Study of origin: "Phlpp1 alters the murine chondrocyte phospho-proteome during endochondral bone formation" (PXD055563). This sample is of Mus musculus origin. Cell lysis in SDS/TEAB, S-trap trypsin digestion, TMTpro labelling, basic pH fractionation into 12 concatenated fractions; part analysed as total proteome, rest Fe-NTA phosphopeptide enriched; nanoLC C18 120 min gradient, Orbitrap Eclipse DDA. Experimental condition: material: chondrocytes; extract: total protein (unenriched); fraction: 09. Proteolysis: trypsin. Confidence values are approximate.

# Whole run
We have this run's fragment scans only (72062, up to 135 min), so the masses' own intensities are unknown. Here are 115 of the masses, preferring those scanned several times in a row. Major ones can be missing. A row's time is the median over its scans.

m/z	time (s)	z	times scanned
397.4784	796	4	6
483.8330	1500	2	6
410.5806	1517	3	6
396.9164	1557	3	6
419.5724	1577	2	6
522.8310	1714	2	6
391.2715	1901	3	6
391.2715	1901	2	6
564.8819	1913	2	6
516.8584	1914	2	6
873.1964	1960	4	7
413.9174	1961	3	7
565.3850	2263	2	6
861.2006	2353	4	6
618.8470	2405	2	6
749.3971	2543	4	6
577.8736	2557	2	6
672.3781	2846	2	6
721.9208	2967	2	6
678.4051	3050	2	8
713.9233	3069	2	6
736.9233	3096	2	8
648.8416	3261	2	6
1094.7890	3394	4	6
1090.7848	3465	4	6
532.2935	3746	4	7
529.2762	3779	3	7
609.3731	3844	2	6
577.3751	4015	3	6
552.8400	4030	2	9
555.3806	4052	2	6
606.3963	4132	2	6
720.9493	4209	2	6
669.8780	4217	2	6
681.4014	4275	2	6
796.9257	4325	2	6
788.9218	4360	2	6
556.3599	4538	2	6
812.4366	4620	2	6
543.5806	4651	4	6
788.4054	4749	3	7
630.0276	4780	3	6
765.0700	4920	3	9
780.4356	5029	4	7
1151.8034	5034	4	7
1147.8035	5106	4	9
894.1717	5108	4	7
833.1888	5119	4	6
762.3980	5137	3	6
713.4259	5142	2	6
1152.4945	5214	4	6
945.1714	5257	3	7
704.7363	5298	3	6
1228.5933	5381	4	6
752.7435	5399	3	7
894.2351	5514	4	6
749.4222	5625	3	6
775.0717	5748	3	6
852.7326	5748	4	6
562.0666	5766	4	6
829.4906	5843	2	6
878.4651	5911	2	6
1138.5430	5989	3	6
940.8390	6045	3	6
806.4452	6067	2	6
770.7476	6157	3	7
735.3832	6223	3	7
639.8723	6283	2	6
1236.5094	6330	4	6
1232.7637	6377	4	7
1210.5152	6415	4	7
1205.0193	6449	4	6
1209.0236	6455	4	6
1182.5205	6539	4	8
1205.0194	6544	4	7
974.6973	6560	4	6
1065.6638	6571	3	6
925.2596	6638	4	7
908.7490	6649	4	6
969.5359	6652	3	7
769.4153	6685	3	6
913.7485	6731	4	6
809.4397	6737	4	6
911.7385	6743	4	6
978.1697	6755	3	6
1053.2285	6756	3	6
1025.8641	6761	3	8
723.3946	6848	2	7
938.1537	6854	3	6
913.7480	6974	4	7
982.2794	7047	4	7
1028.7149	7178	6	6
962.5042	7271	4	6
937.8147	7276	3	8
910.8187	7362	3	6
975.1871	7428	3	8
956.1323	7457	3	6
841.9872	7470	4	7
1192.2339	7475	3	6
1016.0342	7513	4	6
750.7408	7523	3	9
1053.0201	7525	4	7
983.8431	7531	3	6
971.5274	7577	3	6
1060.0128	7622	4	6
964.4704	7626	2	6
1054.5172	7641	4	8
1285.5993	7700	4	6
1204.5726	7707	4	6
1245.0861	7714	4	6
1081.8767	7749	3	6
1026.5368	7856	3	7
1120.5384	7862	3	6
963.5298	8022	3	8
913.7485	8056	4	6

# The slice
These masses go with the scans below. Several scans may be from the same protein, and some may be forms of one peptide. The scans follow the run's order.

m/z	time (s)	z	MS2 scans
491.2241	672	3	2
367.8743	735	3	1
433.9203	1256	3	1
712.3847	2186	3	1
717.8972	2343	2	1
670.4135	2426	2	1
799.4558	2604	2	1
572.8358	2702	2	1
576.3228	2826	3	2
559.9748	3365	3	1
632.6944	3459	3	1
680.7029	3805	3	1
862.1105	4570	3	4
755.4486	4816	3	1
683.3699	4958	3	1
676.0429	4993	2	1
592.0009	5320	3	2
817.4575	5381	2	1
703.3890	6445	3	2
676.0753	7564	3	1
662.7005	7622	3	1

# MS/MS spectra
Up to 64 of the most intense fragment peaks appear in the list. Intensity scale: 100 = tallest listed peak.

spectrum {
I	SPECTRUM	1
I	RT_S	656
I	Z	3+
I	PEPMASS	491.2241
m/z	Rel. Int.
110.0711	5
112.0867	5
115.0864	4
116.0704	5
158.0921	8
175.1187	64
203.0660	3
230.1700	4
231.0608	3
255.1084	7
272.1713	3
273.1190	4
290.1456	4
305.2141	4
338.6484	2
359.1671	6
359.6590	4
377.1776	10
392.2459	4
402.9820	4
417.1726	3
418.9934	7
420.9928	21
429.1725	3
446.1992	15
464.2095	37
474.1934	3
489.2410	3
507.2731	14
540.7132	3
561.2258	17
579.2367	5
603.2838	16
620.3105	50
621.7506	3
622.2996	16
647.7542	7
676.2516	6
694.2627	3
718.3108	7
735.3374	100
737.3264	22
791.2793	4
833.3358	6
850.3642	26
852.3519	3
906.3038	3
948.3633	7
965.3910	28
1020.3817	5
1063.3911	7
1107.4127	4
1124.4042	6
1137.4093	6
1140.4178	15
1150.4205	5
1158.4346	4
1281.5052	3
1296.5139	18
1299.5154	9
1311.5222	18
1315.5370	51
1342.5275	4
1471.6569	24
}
Annotation: R-17 immonium (112.0867), y1-17 (158.0921), y1 (175.1187), internal SD (203.0660), internal DD (231.0608), y2-17 (273.1190), y2 (290.1456), tag ion (305.2141), y3-18 (359.1671), y6-17^2+ (359.6590), y3 (377.1776), b1 (392.2459), y7-17^2+ (417.1726), y4-18 (446.1992), y4 (464.2095), y8-18^2+ (474.1934), b2 (507.2731), y9^2+ (540.7132), y5-17 (603.2838), y5 (620.3105), b3 (622.2996), y6-17 (718.3108), y6 (735.3374), b4 (737.3264), y7-17 (833.3358), y7 (850.3642), b5 (852.3519), y8-17 (948.3633), y8 (965.3910), y9-17 (1063.3911), precursor (1471.6569)
Best match: [TMTpro]-SDDDDRSSDR, near certain, 99%
Protein: Nuclear cap-binding protein subunit 1 (Ncbp1, Q3UYV9)

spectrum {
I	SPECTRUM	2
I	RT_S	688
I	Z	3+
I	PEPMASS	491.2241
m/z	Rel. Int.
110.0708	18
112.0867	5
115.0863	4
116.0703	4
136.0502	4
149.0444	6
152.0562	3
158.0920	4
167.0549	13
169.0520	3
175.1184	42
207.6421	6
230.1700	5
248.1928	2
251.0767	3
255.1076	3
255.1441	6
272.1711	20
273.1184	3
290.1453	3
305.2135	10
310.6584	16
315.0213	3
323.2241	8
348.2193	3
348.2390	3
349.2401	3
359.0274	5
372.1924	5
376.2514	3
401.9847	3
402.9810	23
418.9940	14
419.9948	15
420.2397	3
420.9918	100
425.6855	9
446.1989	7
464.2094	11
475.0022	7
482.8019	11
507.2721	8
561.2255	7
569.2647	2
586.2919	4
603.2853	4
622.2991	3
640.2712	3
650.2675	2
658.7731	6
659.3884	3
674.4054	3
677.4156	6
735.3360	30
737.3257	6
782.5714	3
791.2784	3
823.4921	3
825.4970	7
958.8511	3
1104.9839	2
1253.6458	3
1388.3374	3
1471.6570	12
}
The same precursor as scan 1. Recurring here: scan 1's b2, b3, b4, y1, y2, y4 and y6.
Annotation: R-17 immonium (112.0867), y1-17 (158.0920), y1 (175.1184), y2-17 (273.1184), y2 (290.1453), tag ion (305.2135), y5^2+ (310.6584), y7^2+ (425.6855), y4-18 (446.1989), y4 (464.2094), b2 (507.2721), y5-17 (603.2853), b3 (622.2991), b9-18^2+ (640.2712), y6 (735.3360), b4 (737.3257), precursor (1471.6570)
Best match: [TMTpro]-SDDDDRSSDR, near certain, 99%
Protein: Nuclear cap-binding protein subunit 1 (Ncbp1, Q3UYV9)

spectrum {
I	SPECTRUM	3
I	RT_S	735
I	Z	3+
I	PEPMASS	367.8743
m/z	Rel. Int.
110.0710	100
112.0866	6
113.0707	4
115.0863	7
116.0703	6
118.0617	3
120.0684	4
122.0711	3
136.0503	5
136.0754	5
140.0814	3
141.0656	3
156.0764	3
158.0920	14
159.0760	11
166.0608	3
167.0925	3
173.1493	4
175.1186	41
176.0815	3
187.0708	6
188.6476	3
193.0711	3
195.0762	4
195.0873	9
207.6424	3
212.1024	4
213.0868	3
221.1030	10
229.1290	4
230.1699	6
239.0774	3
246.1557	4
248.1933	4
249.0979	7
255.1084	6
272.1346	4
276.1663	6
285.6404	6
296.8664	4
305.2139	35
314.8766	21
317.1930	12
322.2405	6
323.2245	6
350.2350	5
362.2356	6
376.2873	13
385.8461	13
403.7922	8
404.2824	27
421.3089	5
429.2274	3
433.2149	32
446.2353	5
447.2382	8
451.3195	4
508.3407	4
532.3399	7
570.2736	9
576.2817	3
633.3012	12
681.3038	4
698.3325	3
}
Annotation: H immonium (110.0710), R-17 immonium (112.0866), y1-17 (158.0920), internal HG-28 (167.0925), y1 (175.1186), internal HG (195.0873), y2-17 (272.1346), y5^2+ (285.6404), tag ion (305.2139), a1 (376.2873), b1 (404.2824), y4 (433.2149), b2 (532.3399), y5 (570.2736), y6-17 (681.3038), y6 (698.3325)
Best match: [TMTpro]-VQHGSNR, toss-up, 50%
Protein: Large ribosomal subunit protein uL23m (Mrpl23, O35972), if the peptide is right

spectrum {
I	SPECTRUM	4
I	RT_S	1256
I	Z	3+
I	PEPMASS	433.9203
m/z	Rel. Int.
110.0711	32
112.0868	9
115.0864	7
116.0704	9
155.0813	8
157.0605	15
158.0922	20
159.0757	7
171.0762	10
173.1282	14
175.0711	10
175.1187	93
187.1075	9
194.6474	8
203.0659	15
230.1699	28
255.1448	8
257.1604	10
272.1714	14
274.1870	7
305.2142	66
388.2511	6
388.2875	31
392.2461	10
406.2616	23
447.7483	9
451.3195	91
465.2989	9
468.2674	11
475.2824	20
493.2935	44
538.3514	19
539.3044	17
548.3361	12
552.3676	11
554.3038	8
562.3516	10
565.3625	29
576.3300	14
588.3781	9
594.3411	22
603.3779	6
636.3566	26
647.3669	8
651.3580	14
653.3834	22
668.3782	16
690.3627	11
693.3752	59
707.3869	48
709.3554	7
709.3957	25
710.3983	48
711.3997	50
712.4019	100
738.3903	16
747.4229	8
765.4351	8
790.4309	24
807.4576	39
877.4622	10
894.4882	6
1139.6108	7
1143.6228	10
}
Annotation: R-17 immonium (112.0868), y1-17 (158.0922), y1 (175.1187), y2-17 (255.1448), y2 (272.1714), tag ion (305.2142), b1 (406.2616), y9^2+ (447.7483), a2 (465.2989), y4-17 (468.2674), b2-18 (475.2824), b2 (493.2935), y5-17 (539.3044), a3 (562.3516), y6-17 (636.3566), b4 (647.3669), y6 (653.3834), y7-17 (693.3752), y7 (710.3983), y8-17 (790.4309), y8 (807.4576), y9-17 (877.4622), y9 (894.4882)
Best match: [TMTpro]-TSPGPAGRPR, near certain, 99%
Protein: NOC2 like nucleolar associated transcriptional repressor (Noc2l, J3QK52)

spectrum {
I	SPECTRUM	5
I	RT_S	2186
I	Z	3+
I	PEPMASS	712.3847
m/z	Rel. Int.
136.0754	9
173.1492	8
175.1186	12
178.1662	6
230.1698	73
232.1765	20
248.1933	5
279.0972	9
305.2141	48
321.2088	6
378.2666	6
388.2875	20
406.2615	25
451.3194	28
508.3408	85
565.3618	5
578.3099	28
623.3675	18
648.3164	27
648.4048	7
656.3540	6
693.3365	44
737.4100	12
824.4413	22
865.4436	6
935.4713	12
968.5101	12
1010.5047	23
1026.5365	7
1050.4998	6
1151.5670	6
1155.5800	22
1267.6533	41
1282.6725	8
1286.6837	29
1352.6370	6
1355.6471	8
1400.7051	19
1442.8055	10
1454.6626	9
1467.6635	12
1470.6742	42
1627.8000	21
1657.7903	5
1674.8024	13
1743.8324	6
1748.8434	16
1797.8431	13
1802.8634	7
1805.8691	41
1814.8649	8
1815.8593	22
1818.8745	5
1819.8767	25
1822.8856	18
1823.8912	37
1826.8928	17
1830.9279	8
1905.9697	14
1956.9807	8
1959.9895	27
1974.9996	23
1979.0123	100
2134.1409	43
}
Annotation: tag ion (305.2141), a1 (378.2666), b1 (406.2615), y1 (451.3194), y2 (508.3408), b3 (578.3099), y3 (623.3675), b7^2+ (656.3540), b4 (693.3365), y4 (737.4100), y5 (824.4413), y11^2+ (865.4436), y6-18 (935.4713), y7 (1010.5047), y8 (1442.8055), b10 (1627.8000)
Best match: [TMTpro]-TGDDK[TMTpro]GESNDGK[TMTpro], near certain, 99%
Protein: Tyrosine-protein phosphatase non-receptor type 11 (Ptpn11, P35235)

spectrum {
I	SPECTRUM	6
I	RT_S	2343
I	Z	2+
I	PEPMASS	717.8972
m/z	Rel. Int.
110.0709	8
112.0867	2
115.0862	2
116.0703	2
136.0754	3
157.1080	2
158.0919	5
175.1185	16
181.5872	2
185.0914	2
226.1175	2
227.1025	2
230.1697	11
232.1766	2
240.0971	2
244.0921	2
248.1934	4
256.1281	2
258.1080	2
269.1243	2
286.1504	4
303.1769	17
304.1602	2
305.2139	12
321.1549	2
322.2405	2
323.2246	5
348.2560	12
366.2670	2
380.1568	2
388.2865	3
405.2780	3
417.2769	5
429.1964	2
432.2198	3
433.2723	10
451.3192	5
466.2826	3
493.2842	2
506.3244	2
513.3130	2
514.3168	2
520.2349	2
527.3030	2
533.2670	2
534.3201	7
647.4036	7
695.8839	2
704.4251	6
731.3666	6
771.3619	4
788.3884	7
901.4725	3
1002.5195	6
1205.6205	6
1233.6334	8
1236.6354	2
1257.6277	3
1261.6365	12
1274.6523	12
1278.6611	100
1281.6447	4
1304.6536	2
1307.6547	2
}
Annotation: R-17 immonium (112.0867), y1-18 (157.1080), y1-17 (158.0919), y1 (175.1185), internal GPT (256.1281), y2-17 (286.1504), y2 (303.1769), tag ion (305.2139), a1 (405.2780), internal PTTE (429.1964), y3 (432.2198), b1 (433.2723), a2 (506.3244), y4 (533.2670), b2 (534.3201), b3 (647.4036), b4 (704.4251), y6 (731.3666), y7-17 (771.3619), y7 (788.3884), y8 (901.4725), y9 (1002.5195)
Best match: [TMTpro]-QTLGPTTEQR, near certain, 99%
Protein: Alanine--tRNA ligase, mitochondrial (Aars2, Q14CH7)

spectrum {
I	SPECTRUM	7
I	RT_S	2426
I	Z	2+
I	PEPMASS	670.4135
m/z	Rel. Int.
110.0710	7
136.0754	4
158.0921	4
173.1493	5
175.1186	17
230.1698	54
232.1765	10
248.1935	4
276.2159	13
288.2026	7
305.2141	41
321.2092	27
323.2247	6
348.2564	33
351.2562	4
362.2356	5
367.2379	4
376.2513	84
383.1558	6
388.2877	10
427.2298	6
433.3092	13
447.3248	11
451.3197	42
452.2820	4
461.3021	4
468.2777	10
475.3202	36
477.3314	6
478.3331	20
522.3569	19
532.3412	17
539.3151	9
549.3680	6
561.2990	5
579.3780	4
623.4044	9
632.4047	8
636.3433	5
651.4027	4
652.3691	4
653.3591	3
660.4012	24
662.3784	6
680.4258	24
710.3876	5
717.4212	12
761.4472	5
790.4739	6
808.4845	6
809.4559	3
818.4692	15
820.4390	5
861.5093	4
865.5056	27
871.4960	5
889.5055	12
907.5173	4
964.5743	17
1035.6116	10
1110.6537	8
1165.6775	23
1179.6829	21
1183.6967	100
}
Annotation: tag ion (305.2141), a1 (348.2564), b1 (376.2513), y1-18 (433.3092), a2 (447.3248), y1 (451.3197), b2 (475.3202), y2 (522.3569), b3 (532.3412), y3 (623.4044), a4 (632.4047), b4 (660.4012), y4 (680.4258), b5 (717.4212), y5-18 (790.4739), y5 (808.4845), b6 (818.4692), a7 (861.5093), y6 (865.5056), b7-18 (871.4960), b7 (889.5055), y7 (964.5743)
Best match: [TMTpro]-AVGQGTAK[TMTpro], near certain, 99%
Protein: Nuclear pore complex protein Nup214 (Nup214, Q80U93)

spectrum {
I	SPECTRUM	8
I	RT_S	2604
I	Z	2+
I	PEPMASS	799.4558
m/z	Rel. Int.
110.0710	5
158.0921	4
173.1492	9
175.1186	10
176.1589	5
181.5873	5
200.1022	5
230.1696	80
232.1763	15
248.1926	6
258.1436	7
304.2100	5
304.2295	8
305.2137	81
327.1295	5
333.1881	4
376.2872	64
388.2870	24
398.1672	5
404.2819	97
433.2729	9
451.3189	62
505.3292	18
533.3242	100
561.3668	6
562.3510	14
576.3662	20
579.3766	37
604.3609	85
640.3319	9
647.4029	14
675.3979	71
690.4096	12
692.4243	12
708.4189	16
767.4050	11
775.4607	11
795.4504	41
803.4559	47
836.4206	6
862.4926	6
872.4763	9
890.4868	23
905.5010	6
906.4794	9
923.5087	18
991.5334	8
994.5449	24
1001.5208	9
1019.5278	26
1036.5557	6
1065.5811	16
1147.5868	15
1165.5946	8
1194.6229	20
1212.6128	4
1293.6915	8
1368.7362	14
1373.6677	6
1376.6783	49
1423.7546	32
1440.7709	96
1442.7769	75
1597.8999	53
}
Annotation: internal AQ (200.1022), tag ion (305.2137), a1 (376.2872), b1 (404.2819), y1 (451.3189), a2 (505.3292), b2 (533.3242), y2-18 (561.3668), y2-17 (562.3510), a3 (576.3662), y2 (579.3766), b3 (604.3609), a4 (647.4029), b4 (675.3979), y3-18 (690.4096), y3 (708.4189), a5 (775.4607), y4 (795.4504), b5 (803.4559), a6 (862.4926), b6-18 (872.4763), b6 (890.4868), y5-18 (905.5010), y5-17 (906.4794), y5 (923.5087), a7 (991.5334), y6 (994.5449), b7-18 (1001.5208), b7 (1019.5278), y7 (1065.5811), b8 (1147.5868), y8 (1194.6229), precursor (1597.8999)
Best match: [TMTpro]-VEAAQSEQK[TMTpro], near certain, 99%
Protein: Nuclear cap-binding protein subunit 1 (Ncbp1, Q3UYV9)

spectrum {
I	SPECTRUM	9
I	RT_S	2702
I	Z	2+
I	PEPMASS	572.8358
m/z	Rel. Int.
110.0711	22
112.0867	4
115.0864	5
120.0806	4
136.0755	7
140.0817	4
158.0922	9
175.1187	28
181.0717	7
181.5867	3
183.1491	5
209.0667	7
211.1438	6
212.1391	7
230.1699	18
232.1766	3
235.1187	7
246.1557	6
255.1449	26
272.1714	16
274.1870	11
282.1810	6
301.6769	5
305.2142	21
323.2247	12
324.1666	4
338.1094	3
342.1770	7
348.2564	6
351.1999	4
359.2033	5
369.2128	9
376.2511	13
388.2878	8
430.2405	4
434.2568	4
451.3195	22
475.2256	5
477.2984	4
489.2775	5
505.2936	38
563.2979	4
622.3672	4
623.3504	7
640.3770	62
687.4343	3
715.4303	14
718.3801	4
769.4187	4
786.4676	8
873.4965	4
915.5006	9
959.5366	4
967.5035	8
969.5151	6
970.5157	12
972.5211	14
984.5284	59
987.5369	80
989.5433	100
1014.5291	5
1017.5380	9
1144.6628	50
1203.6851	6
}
Annotation: R-17 immonium (112.0867), y1-17 (158.0922), y1 (175.1187), y2-17 (255.1449), y2 (272.1714), internal PLA (282.1810), tag ion (305.2142), y3-17 (342.1770), a1 (348.2564), y3 (359.2033), internal PLAS (369.2128), b1 (376.2511), y4 (430.2405), a2 (477.2984), b2 (505.2936), y6-18 (622.3672), y6-17 (623.3504), y6 (640.3770), a4 (687.4343), b4 (715.4303), y7 (769.4187), b5 (786.4676), b6 (873.4965), precursor (1144.6628)
Best match: [TMTpro]-AEPLASPR, near certain, 99%
Protein: Coiled-coil domain-containing protein 8 homolog (Ccdc8, D3YZV8)

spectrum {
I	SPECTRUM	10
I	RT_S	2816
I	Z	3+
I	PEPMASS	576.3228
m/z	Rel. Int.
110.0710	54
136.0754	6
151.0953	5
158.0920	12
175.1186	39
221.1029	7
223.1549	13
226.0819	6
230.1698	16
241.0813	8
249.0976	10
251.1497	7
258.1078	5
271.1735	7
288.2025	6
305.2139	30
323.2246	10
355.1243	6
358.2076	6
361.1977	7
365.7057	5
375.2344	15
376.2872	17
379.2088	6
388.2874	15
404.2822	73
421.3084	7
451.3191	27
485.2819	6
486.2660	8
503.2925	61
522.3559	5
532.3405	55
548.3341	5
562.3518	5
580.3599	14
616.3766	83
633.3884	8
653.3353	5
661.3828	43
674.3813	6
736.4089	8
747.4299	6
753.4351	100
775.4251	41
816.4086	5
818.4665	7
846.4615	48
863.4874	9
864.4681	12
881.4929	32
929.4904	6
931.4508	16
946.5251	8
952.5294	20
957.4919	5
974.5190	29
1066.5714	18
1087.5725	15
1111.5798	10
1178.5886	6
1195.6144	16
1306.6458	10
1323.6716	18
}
Annotation: H immonium (110.0710), y1-17 (158.0920), y1 (175.1186), internal HI-28 (223.1549), internal HI (251.1497), internal QE (258.1078), y2-17 (271.1735), y2 (288.2025), tag ion (305.2139), y3-17 (358.2076), y3 (375.2344), a1 (376.2872), internal QHI (379.2088), b1 (404.2822), y4-18 (485.2819), y4-17 (486.2660), y4 (503.2925), b2 (532.3405), y5 (616.3766), a3 (633.3884), y11-18^2+ (653.3353), b3 (661.3828), y6-17 (736.4089), a4 (747.4299), y6 (753.4351), b4 (775.4251), a5 (818.4665), b5 (846.4615), y7-18 (863.4874), y7-17 (864.4681), y7 (881.4929), a6 (946.5251), y8 (952.5294), b6-17 (957.4919), b6 (974.5190), y9 (1066.5714), b7 (1111.5798), y10-17 (1178.5886), y10 (1195.6144), y11-17 (1306.6458), y11 (1323.6716)
Best match: [TMTpro]-VQENAQHIQSLR, near certain, 99%
Protein: NOC2 like nucleolar associated transcriptional repressor (Noc2l, J3QK52)

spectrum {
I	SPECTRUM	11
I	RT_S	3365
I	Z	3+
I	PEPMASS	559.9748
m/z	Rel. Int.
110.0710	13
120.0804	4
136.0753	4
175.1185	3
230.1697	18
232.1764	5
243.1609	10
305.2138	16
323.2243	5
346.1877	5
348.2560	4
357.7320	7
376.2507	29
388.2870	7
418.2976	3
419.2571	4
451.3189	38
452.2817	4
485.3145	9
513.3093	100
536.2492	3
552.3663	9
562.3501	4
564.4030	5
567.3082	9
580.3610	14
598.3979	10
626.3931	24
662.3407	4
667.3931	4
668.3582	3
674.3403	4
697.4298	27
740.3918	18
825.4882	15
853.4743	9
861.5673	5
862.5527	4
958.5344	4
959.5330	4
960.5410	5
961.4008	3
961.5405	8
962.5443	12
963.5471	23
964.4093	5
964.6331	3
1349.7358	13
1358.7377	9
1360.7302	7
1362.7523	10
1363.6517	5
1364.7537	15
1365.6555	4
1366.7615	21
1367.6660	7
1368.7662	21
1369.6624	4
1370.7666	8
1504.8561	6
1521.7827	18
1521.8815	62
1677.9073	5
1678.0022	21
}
Annotation: F immonium (120.0804), Y immonium (136.0753), tag ion (305.2138), b3^2+ (346.1877), y1 (451.3189), b3-17 (674.3403), precursor (1677.9073)
Best match: [TMTpro]-DRDPEFYK[TMTpro], very likely, 85%
Protein: NOC2 like nucleolar associated transcriptional repressor (Noc2l, J3QK52)
Probably co-isolated: [TMTpro]-AHIAQLC[Carbamidomethyl]EK[TMTpro] (3+, m/z 559.99): b2 (513.3093), y2 (580.3610), b3 (626.3931), b4 (697.4298), y3 (740.3918), b5 (825.4882), y4 (853.4743)

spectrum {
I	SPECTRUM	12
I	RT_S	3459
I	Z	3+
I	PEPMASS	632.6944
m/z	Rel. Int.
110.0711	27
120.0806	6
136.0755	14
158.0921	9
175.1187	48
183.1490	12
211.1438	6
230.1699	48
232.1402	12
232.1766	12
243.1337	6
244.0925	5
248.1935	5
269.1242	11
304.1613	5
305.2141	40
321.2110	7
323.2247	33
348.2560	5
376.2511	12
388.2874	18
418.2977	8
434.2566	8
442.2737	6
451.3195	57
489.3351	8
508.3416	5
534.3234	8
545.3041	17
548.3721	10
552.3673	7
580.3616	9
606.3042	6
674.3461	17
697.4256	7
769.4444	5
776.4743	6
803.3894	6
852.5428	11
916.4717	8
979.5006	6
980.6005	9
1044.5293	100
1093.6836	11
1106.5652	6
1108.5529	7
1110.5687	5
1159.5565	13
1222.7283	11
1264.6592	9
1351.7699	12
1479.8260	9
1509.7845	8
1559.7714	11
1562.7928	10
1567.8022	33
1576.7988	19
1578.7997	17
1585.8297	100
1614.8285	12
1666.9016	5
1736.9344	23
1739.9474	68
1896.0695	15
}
Annotation: y1-17 (158.0921), y1 (175.1187), internal DGA (244.0925), y2 (304.1613), tag ion (305.2141), y4 (545.3041), y5 (674.3461), y6 (803.3894), b2 (852.5428), y7 (916.4717), b4 (980.6005), y9 (1044.5293), b5 (1093.6836), y10 (1159.5565), b6 (1222.7283), b7 (1351.7699), b8 (1479.8260), precursor (1896.0695)
Best match: [TMTpro]-K[TMTpro]DGALEEQIER, near certain, 99%
Protein: Nuclear cap-binding protein subunit 1 (Ncbp1, Q3UYV9)

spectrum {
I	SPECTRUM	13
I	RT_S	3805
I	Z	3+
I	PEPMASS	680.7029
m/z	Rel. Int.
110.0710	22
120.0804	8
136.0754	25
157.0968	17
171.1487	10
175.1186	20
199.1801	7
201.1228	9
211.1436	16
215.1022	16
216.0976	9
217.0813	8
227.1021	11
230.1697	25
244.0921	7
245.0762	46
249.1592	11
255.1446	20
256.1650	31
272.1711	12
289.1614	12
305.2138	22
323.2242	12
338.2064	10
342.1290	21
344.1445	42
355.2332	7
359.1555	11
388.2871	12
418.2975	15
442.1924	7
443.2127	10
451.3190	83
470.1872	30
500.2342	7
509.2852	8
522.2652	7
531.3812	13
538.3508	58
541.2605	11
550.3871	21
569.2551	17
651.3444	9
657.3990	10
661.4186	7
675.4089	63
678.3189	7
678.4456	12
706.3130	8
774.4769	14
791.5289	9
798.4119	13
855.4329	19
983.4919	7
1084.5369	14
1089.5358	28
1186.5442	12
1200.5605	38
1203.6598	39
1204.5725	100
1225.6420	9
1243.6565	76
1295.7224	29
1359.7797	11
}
Annotation: H immonium (110.0710), b2 (157.0968), b3 (256.1650), tag ion (305.2138), y3^2+ (338.2064), internal PED (342.1290), internal VDE (344.1445), b4 (355.2332), internal VVDE (443.2127), y1 (451.3190), internal PEDQ (470.1872), y6^2+ (509.2852), y2 (538.3508), internal PEDQV (569.2551), y3-18 (657.3990), y3 (675.4089), internal PEDQVH (706.3130), y4 (774.4769), y8-18 (1225.6420), y8 (1243.6565)
Best match: VGVVDEVVPEDQVHSK[TMTpro], near certain, 99%
Protein: Enoyl-CoA delta isomerase 1, mitochondrial (Eci1, P42125)

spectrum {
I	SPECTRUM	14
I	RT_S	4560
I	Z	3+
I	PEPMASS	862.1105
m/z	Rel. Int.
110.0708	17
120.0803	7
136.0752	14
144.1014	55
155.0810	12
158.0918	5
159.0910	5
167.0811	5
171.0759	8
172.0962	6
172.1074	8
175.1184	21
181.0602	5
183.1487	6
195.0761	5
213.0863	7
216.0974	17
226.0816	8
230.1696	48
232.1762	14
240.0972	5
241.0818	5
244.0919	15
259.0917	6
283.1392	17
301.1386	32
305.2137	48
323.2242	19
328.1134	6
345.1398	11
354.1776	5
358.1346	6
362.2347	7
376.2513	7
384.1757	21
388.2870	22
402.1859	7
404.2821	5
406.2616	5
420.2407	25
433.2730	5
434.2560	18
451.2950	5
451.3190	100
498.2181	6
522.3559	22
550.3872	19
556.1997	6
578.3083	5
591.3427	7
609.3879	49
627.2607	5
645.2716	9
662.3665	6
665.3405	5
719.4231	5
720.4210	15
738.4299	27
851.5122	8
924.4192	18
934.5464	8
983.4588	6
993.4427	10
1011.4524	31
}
Annotation: internal PGQ (283.1392), tag ion (305.2137), internal PGQA (354.1776), b1 (420.2407), y1 (451.3190), y2 (550.3872), b3 (578.3083), b4 (665.3405), b7 (924.4192), a8 (983.4588), b8-18 (993.4427), b8 (1011.4524)
Best match: [TMTpro]-N[Deamidated]GTSGSDSPGQAVEAEEIVK[TMTpro], likely, 80%
Protein: CTD small phosphatase-like protein 2 (Ctdspl2, Q8BG15), if the peptide is right

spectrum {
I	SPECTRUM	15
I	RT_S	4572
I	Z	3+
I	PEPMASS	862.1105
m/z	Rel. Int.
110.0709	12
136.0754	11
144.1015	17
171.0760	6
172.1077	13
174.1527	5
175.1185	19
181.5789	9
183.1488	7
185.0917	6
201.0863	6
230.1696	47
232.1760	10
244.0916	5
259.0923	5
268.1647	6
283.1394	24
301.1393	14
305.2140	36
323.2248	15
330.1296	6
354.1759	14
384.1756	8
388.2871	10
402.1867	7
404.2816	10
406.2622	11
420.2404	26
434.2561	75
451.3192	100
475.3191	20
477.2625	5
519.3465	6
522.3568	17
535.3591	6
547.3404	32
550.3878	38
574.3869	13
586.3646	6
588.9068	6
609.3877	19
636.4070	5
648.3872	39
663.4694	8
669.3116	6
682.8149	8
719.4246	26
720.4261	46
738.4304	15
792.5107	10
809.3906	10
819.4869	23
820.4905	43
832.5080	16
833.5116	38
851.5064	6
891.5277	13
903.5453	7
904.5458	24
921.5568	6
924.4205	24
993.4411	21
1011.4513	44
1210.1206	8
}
Annotation: internal PGQ (283.1394), tag ion (305.2140), internal EAE (330.1296), internal PGQA (354.1759), b1 (420.2404), y1 (451.3192), b2 (477.2625), y2 (550.3878), y3 (663.4694), y4 (792.5107), b6 (809.3906), y5-18 (903.5453), y5 (921.5568), b7 (924.4205), b8-18 (993.4411), b8 (1011.4513)
Best match: [TMTpro]-N[Deamidated]GTSGSDSPGQAVEAEEIVK[TMTpro], near certain, 99%
Protein: CTD small phosphatase-like protein 2 (Ctdspl2, Q8BG15)

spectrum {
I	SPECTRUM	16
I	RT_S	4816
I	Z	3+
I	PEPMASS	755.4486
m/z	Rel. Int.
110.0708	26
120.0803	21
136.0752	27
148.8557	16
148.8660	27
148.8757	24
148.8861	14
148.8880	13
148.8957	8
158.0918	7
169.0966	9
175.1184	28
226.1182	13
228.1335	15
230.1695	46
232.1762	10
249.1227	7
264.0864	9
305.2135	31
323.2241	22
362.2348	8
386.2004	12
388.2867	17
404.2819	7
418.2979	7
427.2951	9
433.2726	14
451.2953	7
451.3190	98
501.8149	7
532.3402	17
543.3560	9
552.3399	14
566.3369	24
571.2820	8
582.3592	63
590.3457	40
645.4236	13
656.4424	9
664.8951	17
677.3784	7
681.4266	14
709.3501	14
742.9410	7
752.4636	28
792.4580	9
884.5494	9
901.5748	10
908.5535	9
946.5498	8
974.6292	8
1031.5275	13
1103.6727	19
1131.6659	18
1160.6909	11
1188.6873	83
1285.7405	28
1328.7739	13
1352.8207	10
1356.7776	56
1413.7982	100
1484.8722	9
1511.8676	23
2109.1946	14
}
Annotation: internal PA (169.0966), internal GPA (226.1182), internal AGV (228.1335), tag ion (305.2135), b5^2+ (451.2953), y1 (451.3190), b6^2+ (501.8149), b2-17 (543.3560), b7^2+ (566.3369), y2 (582.3592), b3-17 (656.4424), y3 (681.4266), y4 (752.4636), b13^2+ (792.4580), b5-17 (884.5494), b5 (901.5748), y6 (908.5535), a7 (1103.6727), b7 (1131.6659), a8 (1160.6909), b8 (1188.6873), b9 (1285.7405), a10 (1328.7739), b10 (1356.7776), b11 (1413.7982)
Best match: [TMTpro]-RVLVETEGPAGVAVMK[TMTpro], near certain, 99%
Protein: Enoyl-CoA delta isomerase 1, mitochondrial (Eci1, P42125)

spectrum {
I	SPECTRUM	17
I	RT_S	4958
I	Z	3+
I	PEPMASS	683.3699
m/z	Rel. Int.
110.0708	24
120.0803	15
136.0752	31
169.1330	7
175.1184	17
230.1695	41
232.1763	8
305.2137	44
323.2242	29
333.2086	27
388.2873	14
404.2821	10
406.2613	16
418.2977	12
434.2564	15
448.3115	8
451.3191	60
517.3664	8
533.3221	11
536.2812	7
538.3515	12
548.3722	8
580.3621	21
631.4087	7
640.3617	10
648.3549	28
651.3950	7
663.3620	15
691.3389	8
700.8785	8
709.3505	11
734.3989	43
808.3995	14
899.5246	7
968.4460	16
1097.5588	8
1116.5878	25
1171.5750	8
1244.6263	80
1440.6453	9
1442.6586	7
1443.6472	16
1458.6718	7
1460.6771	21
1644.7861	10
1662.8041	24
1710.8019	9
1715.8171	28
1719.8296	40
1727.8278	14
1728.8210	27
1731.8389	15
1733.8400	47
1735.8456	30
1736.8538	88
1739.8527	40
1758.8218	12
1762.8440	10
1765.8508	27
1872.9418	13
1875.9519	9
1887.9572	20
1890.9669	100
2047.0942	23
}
Annotation: none made
Best match: not identified

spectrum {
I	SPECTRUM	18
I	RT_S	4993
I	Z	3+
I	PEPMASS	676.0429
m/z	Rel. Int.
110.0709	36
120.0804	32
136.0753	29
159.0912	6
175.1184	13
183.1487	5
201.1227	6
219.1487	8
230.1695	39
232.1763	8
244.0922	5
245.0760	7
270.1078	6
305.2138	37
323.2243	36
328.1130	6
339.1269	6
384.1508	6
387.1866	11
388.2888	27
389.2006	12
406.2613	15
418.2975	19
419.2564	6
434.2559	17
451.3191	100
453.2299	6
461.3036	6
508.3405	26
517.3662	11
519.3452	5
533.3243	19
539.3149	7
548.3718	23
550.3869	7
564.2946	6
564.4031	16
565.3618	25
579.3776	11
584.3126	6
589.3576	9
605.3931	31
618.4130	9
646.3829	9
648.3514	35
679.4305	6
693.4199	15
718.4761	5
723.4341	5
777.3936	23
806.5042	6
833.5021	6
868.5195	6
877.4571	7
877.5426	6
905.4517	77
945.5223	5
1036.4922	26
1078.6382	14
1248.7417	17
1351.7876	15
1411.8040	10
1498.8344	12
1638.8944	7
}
Annotation: tag ion (305.2138), a1 (406.2613), b1 (434.2559), y1 (451.3191), b2 (533.3243), y2 (565.3618), b3 (648.3514), y3 (693.4199), b4 (777.3936), y4 (806.5042), a5 (877.4571), y5 (877.5426), b5 (905.4517), b6 (1036.4922)
Best match: [TMTpro]-EVDEQMLAIQNK[TMTpro], near certain, 99%
Protein: Tubulin beta-6 chain (Tubb6, Q922F4)

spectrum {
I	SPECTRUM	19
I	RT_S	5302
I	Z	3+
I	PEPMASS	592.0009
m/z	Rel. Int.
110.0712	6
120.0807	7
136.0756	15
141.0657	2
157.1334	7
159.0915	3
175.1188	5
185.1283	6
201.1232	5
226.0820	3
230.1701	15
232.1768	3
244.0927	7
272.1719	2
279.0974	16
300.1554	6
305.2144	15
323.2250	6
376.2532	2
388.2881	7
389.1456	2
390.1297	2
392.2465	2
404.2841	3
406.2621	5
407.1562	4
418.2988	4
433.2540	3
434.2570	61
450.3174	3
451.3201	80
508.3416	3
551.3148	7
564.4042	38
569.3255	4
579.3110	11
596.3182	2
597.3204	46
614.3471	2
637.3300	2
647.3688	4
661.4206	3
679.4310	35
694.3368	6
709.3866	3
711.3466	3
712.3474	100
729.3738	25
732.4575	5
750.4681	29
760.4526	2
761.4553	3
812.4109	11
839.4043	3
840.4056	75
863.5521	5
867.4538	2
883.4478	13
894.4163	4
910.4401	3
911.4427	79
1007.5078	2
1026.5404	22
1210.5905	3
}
Annotation: Y immonium (136.0756), internal AL-28 (157.1334), internal AL (185.1283), internal DQ (244.0927), internal YD (279.0974), internal LAD (300.1554), tag ion (305.2144), a1 (406.2621), internal YDQ (407.1562), b1 (434.2570), y1 (451.3201), y2 (564.4042), a2 (569.3255), b2-18 (579.3110), b2 (597.3204), y3-18 (661.4206), y3 (679.4310), b3-18 (694.3368), b3 (712.3474), y4-18 (732.4575), y4 (750.4681), a4 (812.4109), b4 (840.4056), y5 (863.5521), a5 (883.4478), b5-17 (894.4163), b5 (911.4427), b6-17 (1007.5078), b8 (1210.5905)
Best match: [TMTpro]-EYDQALADLK[TMTpro], near certain, 99%
Protein: Peptidyl-prolyl cis-trans isomerase D (Ppid, Q9CR16)

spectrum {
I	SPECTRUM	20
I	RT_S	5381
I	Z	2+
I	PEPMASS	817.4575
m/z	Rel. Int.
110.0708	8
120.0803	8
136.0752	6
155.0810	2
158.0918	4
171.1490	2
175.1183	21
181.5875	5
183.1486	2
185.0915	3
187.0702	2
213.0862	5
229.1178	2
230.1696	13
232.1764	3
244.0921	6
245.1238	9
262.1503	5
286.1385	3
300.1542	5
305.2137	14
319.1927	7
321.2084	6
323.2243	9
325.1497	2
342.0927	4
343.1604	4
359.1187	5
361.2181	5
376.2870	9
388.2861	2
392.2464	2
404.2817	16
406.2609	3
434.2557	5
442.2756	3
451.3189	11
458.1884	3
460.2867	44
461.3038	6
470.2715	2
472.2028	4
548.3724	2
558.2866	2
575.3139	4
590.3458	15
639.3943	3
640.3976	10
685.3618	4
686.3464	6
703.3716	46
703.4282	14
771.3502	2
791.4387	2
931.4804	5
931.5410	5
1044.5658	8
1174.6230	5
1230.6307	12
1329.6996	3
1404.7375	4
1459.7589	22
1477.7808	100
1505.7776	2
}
Annotation: y1-17 (158.0918), y1 (175.1183), internal GE (187.0702), internal LD (229.1178), internal DQ (244.0921), y2-17 (245.1238), y2 (262.1503), internal GEL (300.1542), tag ion (305.2137), internal QDV (343.1604), internal DQD (359.1187), y3 (361.2181), a1 (376.2870), b1 (404.2817), y4-18 (442.2756), internal DQDV (458.1884), y4 (460.2867), b2 (461.3038), internal LDQD (472.2028), y5-17 (558.2866), y5 (575.3139), b3 (590.3458), y6-18 (685.3618), y6-17 (686.3464), y6 (703.3716), b4 (703.4282), y8 (931.4804), b6 (931.5410), y9 (1044.5658), b8 (1174.6230), y11 (1230.6307)
Best match: [TMTpro]-VGELLDQDVVSR, near certain, 99%
Protein: ADP-ribosylhydrolase ARH3 (Adprs, Q8CG72)

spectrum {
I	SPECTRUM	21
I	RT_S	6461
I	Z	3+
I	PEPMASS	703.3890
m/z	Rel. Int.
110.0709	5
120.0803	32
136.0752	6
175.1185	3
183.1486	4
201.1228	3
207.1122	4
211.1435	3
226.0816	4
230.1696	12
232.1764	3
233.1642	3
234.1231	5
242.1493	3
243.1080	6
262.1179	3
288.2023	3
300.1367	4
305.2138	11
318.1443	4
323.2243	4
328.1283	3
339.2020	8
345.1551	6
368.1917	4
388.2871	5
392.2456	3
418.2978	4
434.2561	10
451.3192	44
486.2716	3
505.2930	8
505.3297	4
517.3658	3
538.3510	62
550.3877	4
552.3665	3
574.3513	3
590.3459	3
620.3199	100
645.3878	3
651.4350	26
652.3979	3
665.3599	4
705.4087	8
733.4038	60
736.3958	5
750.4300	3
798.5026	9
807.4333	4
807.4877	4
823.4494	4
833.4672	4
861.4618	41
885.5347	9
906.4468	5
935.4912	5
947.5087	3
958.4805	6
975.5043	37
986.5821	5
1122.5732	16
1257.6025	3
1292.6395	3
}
Annotation: F immonium (120.0803), internal IS (201.1228), internal NF-28 (234.1231), internal IQ (242.1493), internal QN (243.1080), internal NF (262.1179), tag ion (305.2138), b1 (434.2561), y1 (451.3192), b2 (505.2930), y2 (538.3510), b3 (620.3199), y3 (651.4350), a4 (705.4087), b4 (733.4038), y4 (798.5026), a5 (833.4672), b5 (861.4618), y5 (885.5347), a6 (947.5087), b6-17 (958.4805), b6 (975.5043), y6 (986.5821), b7 (1122.5732), b9-18 (1292.6395)
Best match: [TMTpro]-EADIQNFTSFISK[TMTpro], near certain, 99%
Protein: Enoyl-CoA delta isomerase 1, mitochondrial (Eci1, P42125)

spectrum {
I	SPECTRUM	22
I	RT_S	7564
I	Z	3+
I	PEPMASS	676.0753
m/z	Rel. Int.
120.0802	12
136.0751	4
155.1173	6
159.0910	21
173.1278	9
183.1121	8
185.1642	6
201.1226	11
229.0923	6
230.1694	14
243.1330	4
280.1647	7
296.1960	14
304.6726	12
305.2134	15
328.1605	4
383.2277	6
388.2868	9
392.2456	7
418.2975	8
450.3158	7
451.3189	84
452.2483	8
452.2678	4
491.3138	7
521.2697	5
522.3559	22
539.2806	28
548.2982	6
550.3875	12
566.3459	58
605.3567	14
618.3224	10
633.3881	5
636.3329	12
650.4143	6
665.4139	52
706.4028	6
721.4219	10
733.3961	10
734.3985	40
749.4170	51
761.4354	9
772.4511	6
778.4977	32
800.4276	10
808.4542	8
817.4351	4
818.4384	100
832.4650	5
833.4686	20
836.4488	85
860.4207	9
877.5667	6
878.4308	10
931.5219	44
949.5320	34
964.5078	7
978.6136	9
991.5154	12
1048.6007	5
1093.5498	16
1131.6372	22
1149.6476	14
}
Annotation: internal LS-28 (173.1278), internal LS-18 (183.1121), internal LS (201.1226), tag ion (305.2134), y1 (451.3189), b1 (452.2483), b2-18 (521.2697), b2 (539.2806), y2 (566.3459), b3-18 (618.3224), b3 (636.3329), y3 (665.4139), a4 (721.4219), b4 (749.4170), b5-64 (772.4511), y4 (778.4977), a5 (808.4542), b5-18 (818.4384), b5 (836.4488), y5 (877.5667), b6-18 (931.5219), b6 (949.5320), y6 (978.6136), b7 (1048.6007), b8-18 (1131.6372), b8 (1149.6476)
Best match: [TMTpro]-M[Oxidation]SPLSIVTVLVDK[TMTpro], near certain, 99%
Protein: Acyl-coenzyme A thioesterase 9, mitochondrial (Acot9, Q9R0X4)

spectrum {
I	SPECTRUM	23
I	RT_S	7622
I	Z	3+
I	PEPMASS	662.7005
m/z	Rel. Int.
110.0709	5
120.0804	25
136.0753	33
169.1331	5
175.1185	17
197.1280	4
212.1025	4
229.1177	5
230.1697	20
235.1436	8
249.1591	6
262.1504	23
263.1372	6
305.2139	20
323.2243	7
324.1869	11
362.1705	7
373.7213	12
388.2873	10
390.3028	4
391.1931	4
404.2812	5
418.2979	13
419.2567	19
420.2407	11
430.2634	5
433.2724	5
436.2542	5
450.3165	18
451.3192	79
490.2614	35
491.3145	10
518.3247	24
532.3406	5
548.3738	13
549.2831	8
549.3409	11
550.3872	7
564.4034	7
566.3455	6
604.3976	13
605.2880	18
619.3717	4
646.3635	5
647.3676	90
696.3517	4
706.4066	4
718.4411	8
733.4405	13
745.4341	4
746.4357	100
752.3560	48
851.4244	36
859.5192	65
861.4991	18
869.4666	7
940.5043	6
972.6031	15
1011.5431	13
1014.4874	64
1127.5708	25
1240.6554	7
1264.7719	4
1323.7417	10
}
Annotation: F immonium (120.0804), Y immonium (136.0753), y1 (175.1185), internal VE (229.1177), internal YV-28 (235.1436), y2 (262.1504), internal YV (263.1372), tag ion (305.2139), internal VFD (362.1705), y3 (391.1931), b1 (419.2567), y4 (490.2614), b2 (518.3247), y5 (605.2880), a3 (619.3717), b3 (647.3676), a4 (718.4411), b4 (746.4357), y6 (752.3560), y7 (851.4244), b5 (859.5192), b6 (972.6031), y8 (1014.4874), y9 (1127.5708), y10 (1240.6554)
Best match: [TMTpro]-NVEVLIYVFDVESR, near certain, 99%
Protein: Ras-related GTP-binding protein A (Rraga, Q80X95) (or a close relative)

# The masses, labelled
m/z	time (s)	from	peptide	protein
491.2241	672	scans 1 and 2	[TMTpro]-SDDDDRSSDR	Ncbp1
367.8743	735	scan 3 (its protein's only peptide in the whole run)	[TMTpro]-VQHGSNR (only a guess)	Mrpl23, if the peptide is right (rests on one peptide)
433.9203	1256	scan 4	[TMTpro]-TSPGPAGRPR	Noc2l
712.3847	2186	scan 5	[TMTpro]-TGDDK[TMTpro]GESNDGK[TMTpro]	Ptpn11
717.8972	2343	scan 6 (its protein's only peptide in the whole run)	[TMTpro]-QTLGPTTEQR	Aars2 (rests on one peptide)
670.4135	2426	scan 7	[TMTpro]-AVGQGTAK[TMTpro]	Nup214
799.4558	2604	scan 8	[TMTpro]-VEAAQSEQK[TMTpro]	Ncbp1
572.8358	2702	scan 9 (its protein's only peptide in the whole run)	[TMTpro]-AEPLASPR	Ccdc8 (rests on one peptide)
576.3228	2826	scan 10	[TMTpro]-VQENAQHIQSLR	Noc2l
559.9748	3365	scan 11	[TMTpro]-DRDPEFYK[TMTpro]	Noc2l
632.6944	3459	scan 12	[TMTpro]-K[TMTpro]DGALEEQIER	Ncbp1
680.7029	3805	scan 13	VGVVDEVVPEDQVHSK[TMTpro]	Eci1
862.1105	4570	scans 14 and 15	[TMTpro]-N[Deamidated]GTSGSDSPGQAVEAEEIVK[TMTpro]	Ctdspl2
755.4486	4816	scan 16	[TMTpro]-RVLVETEGPAGVAVMK[TMTpro]	Eci1
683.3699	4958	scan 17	unassigned	-
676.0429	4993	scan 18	[TMTpro]-EVDEQMLAIQNK[TMTpro]	Tubb6
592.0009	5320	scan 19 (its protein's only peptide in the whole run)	[TMTpro]-EYDQALADLK[TMTpro]	Ppid (rests on one peptide)
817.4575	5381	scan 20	[TMTpro]-VGELLDQDVVSR	Adprs
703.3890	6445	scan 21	[TMTpro]-EADIQNFTSFISK[TMTpro]	Eci1
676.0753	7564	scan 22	[TMTpro]-M[Oxidation]SPLSIVTVLVDK[TMTpro]	Acot9
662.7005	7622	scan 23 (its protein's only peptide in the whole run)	[TMTpro]-NVEVLIYVFDVESR	Rraga (or a close relative) (rests on one peptide)

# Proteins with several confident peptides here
- Scans 1, 2, 8 and 12: 3 peptides of Nuclear cap-binding protein subunit 1 (Ncbp1, Q3UYV9). These scans cover residues 674-694 and 699-707 of its 790 residues.
- Scans 4, 10 and 11: 3 peptides of NOC2 like nucleolar associated transcriptional repressor (Noc2l, J3QK52). These scans cover residues 59-68, 84-91 and 581-592 of its 750 residues.
- Scans 13, 16 and 21: 3 peptides of Enoyl-CoA delta isomerase 1, mitochondrial (Eci1, P42125). These scans cover residues 33-48, 207-222 and 258-270 of its 289 residues.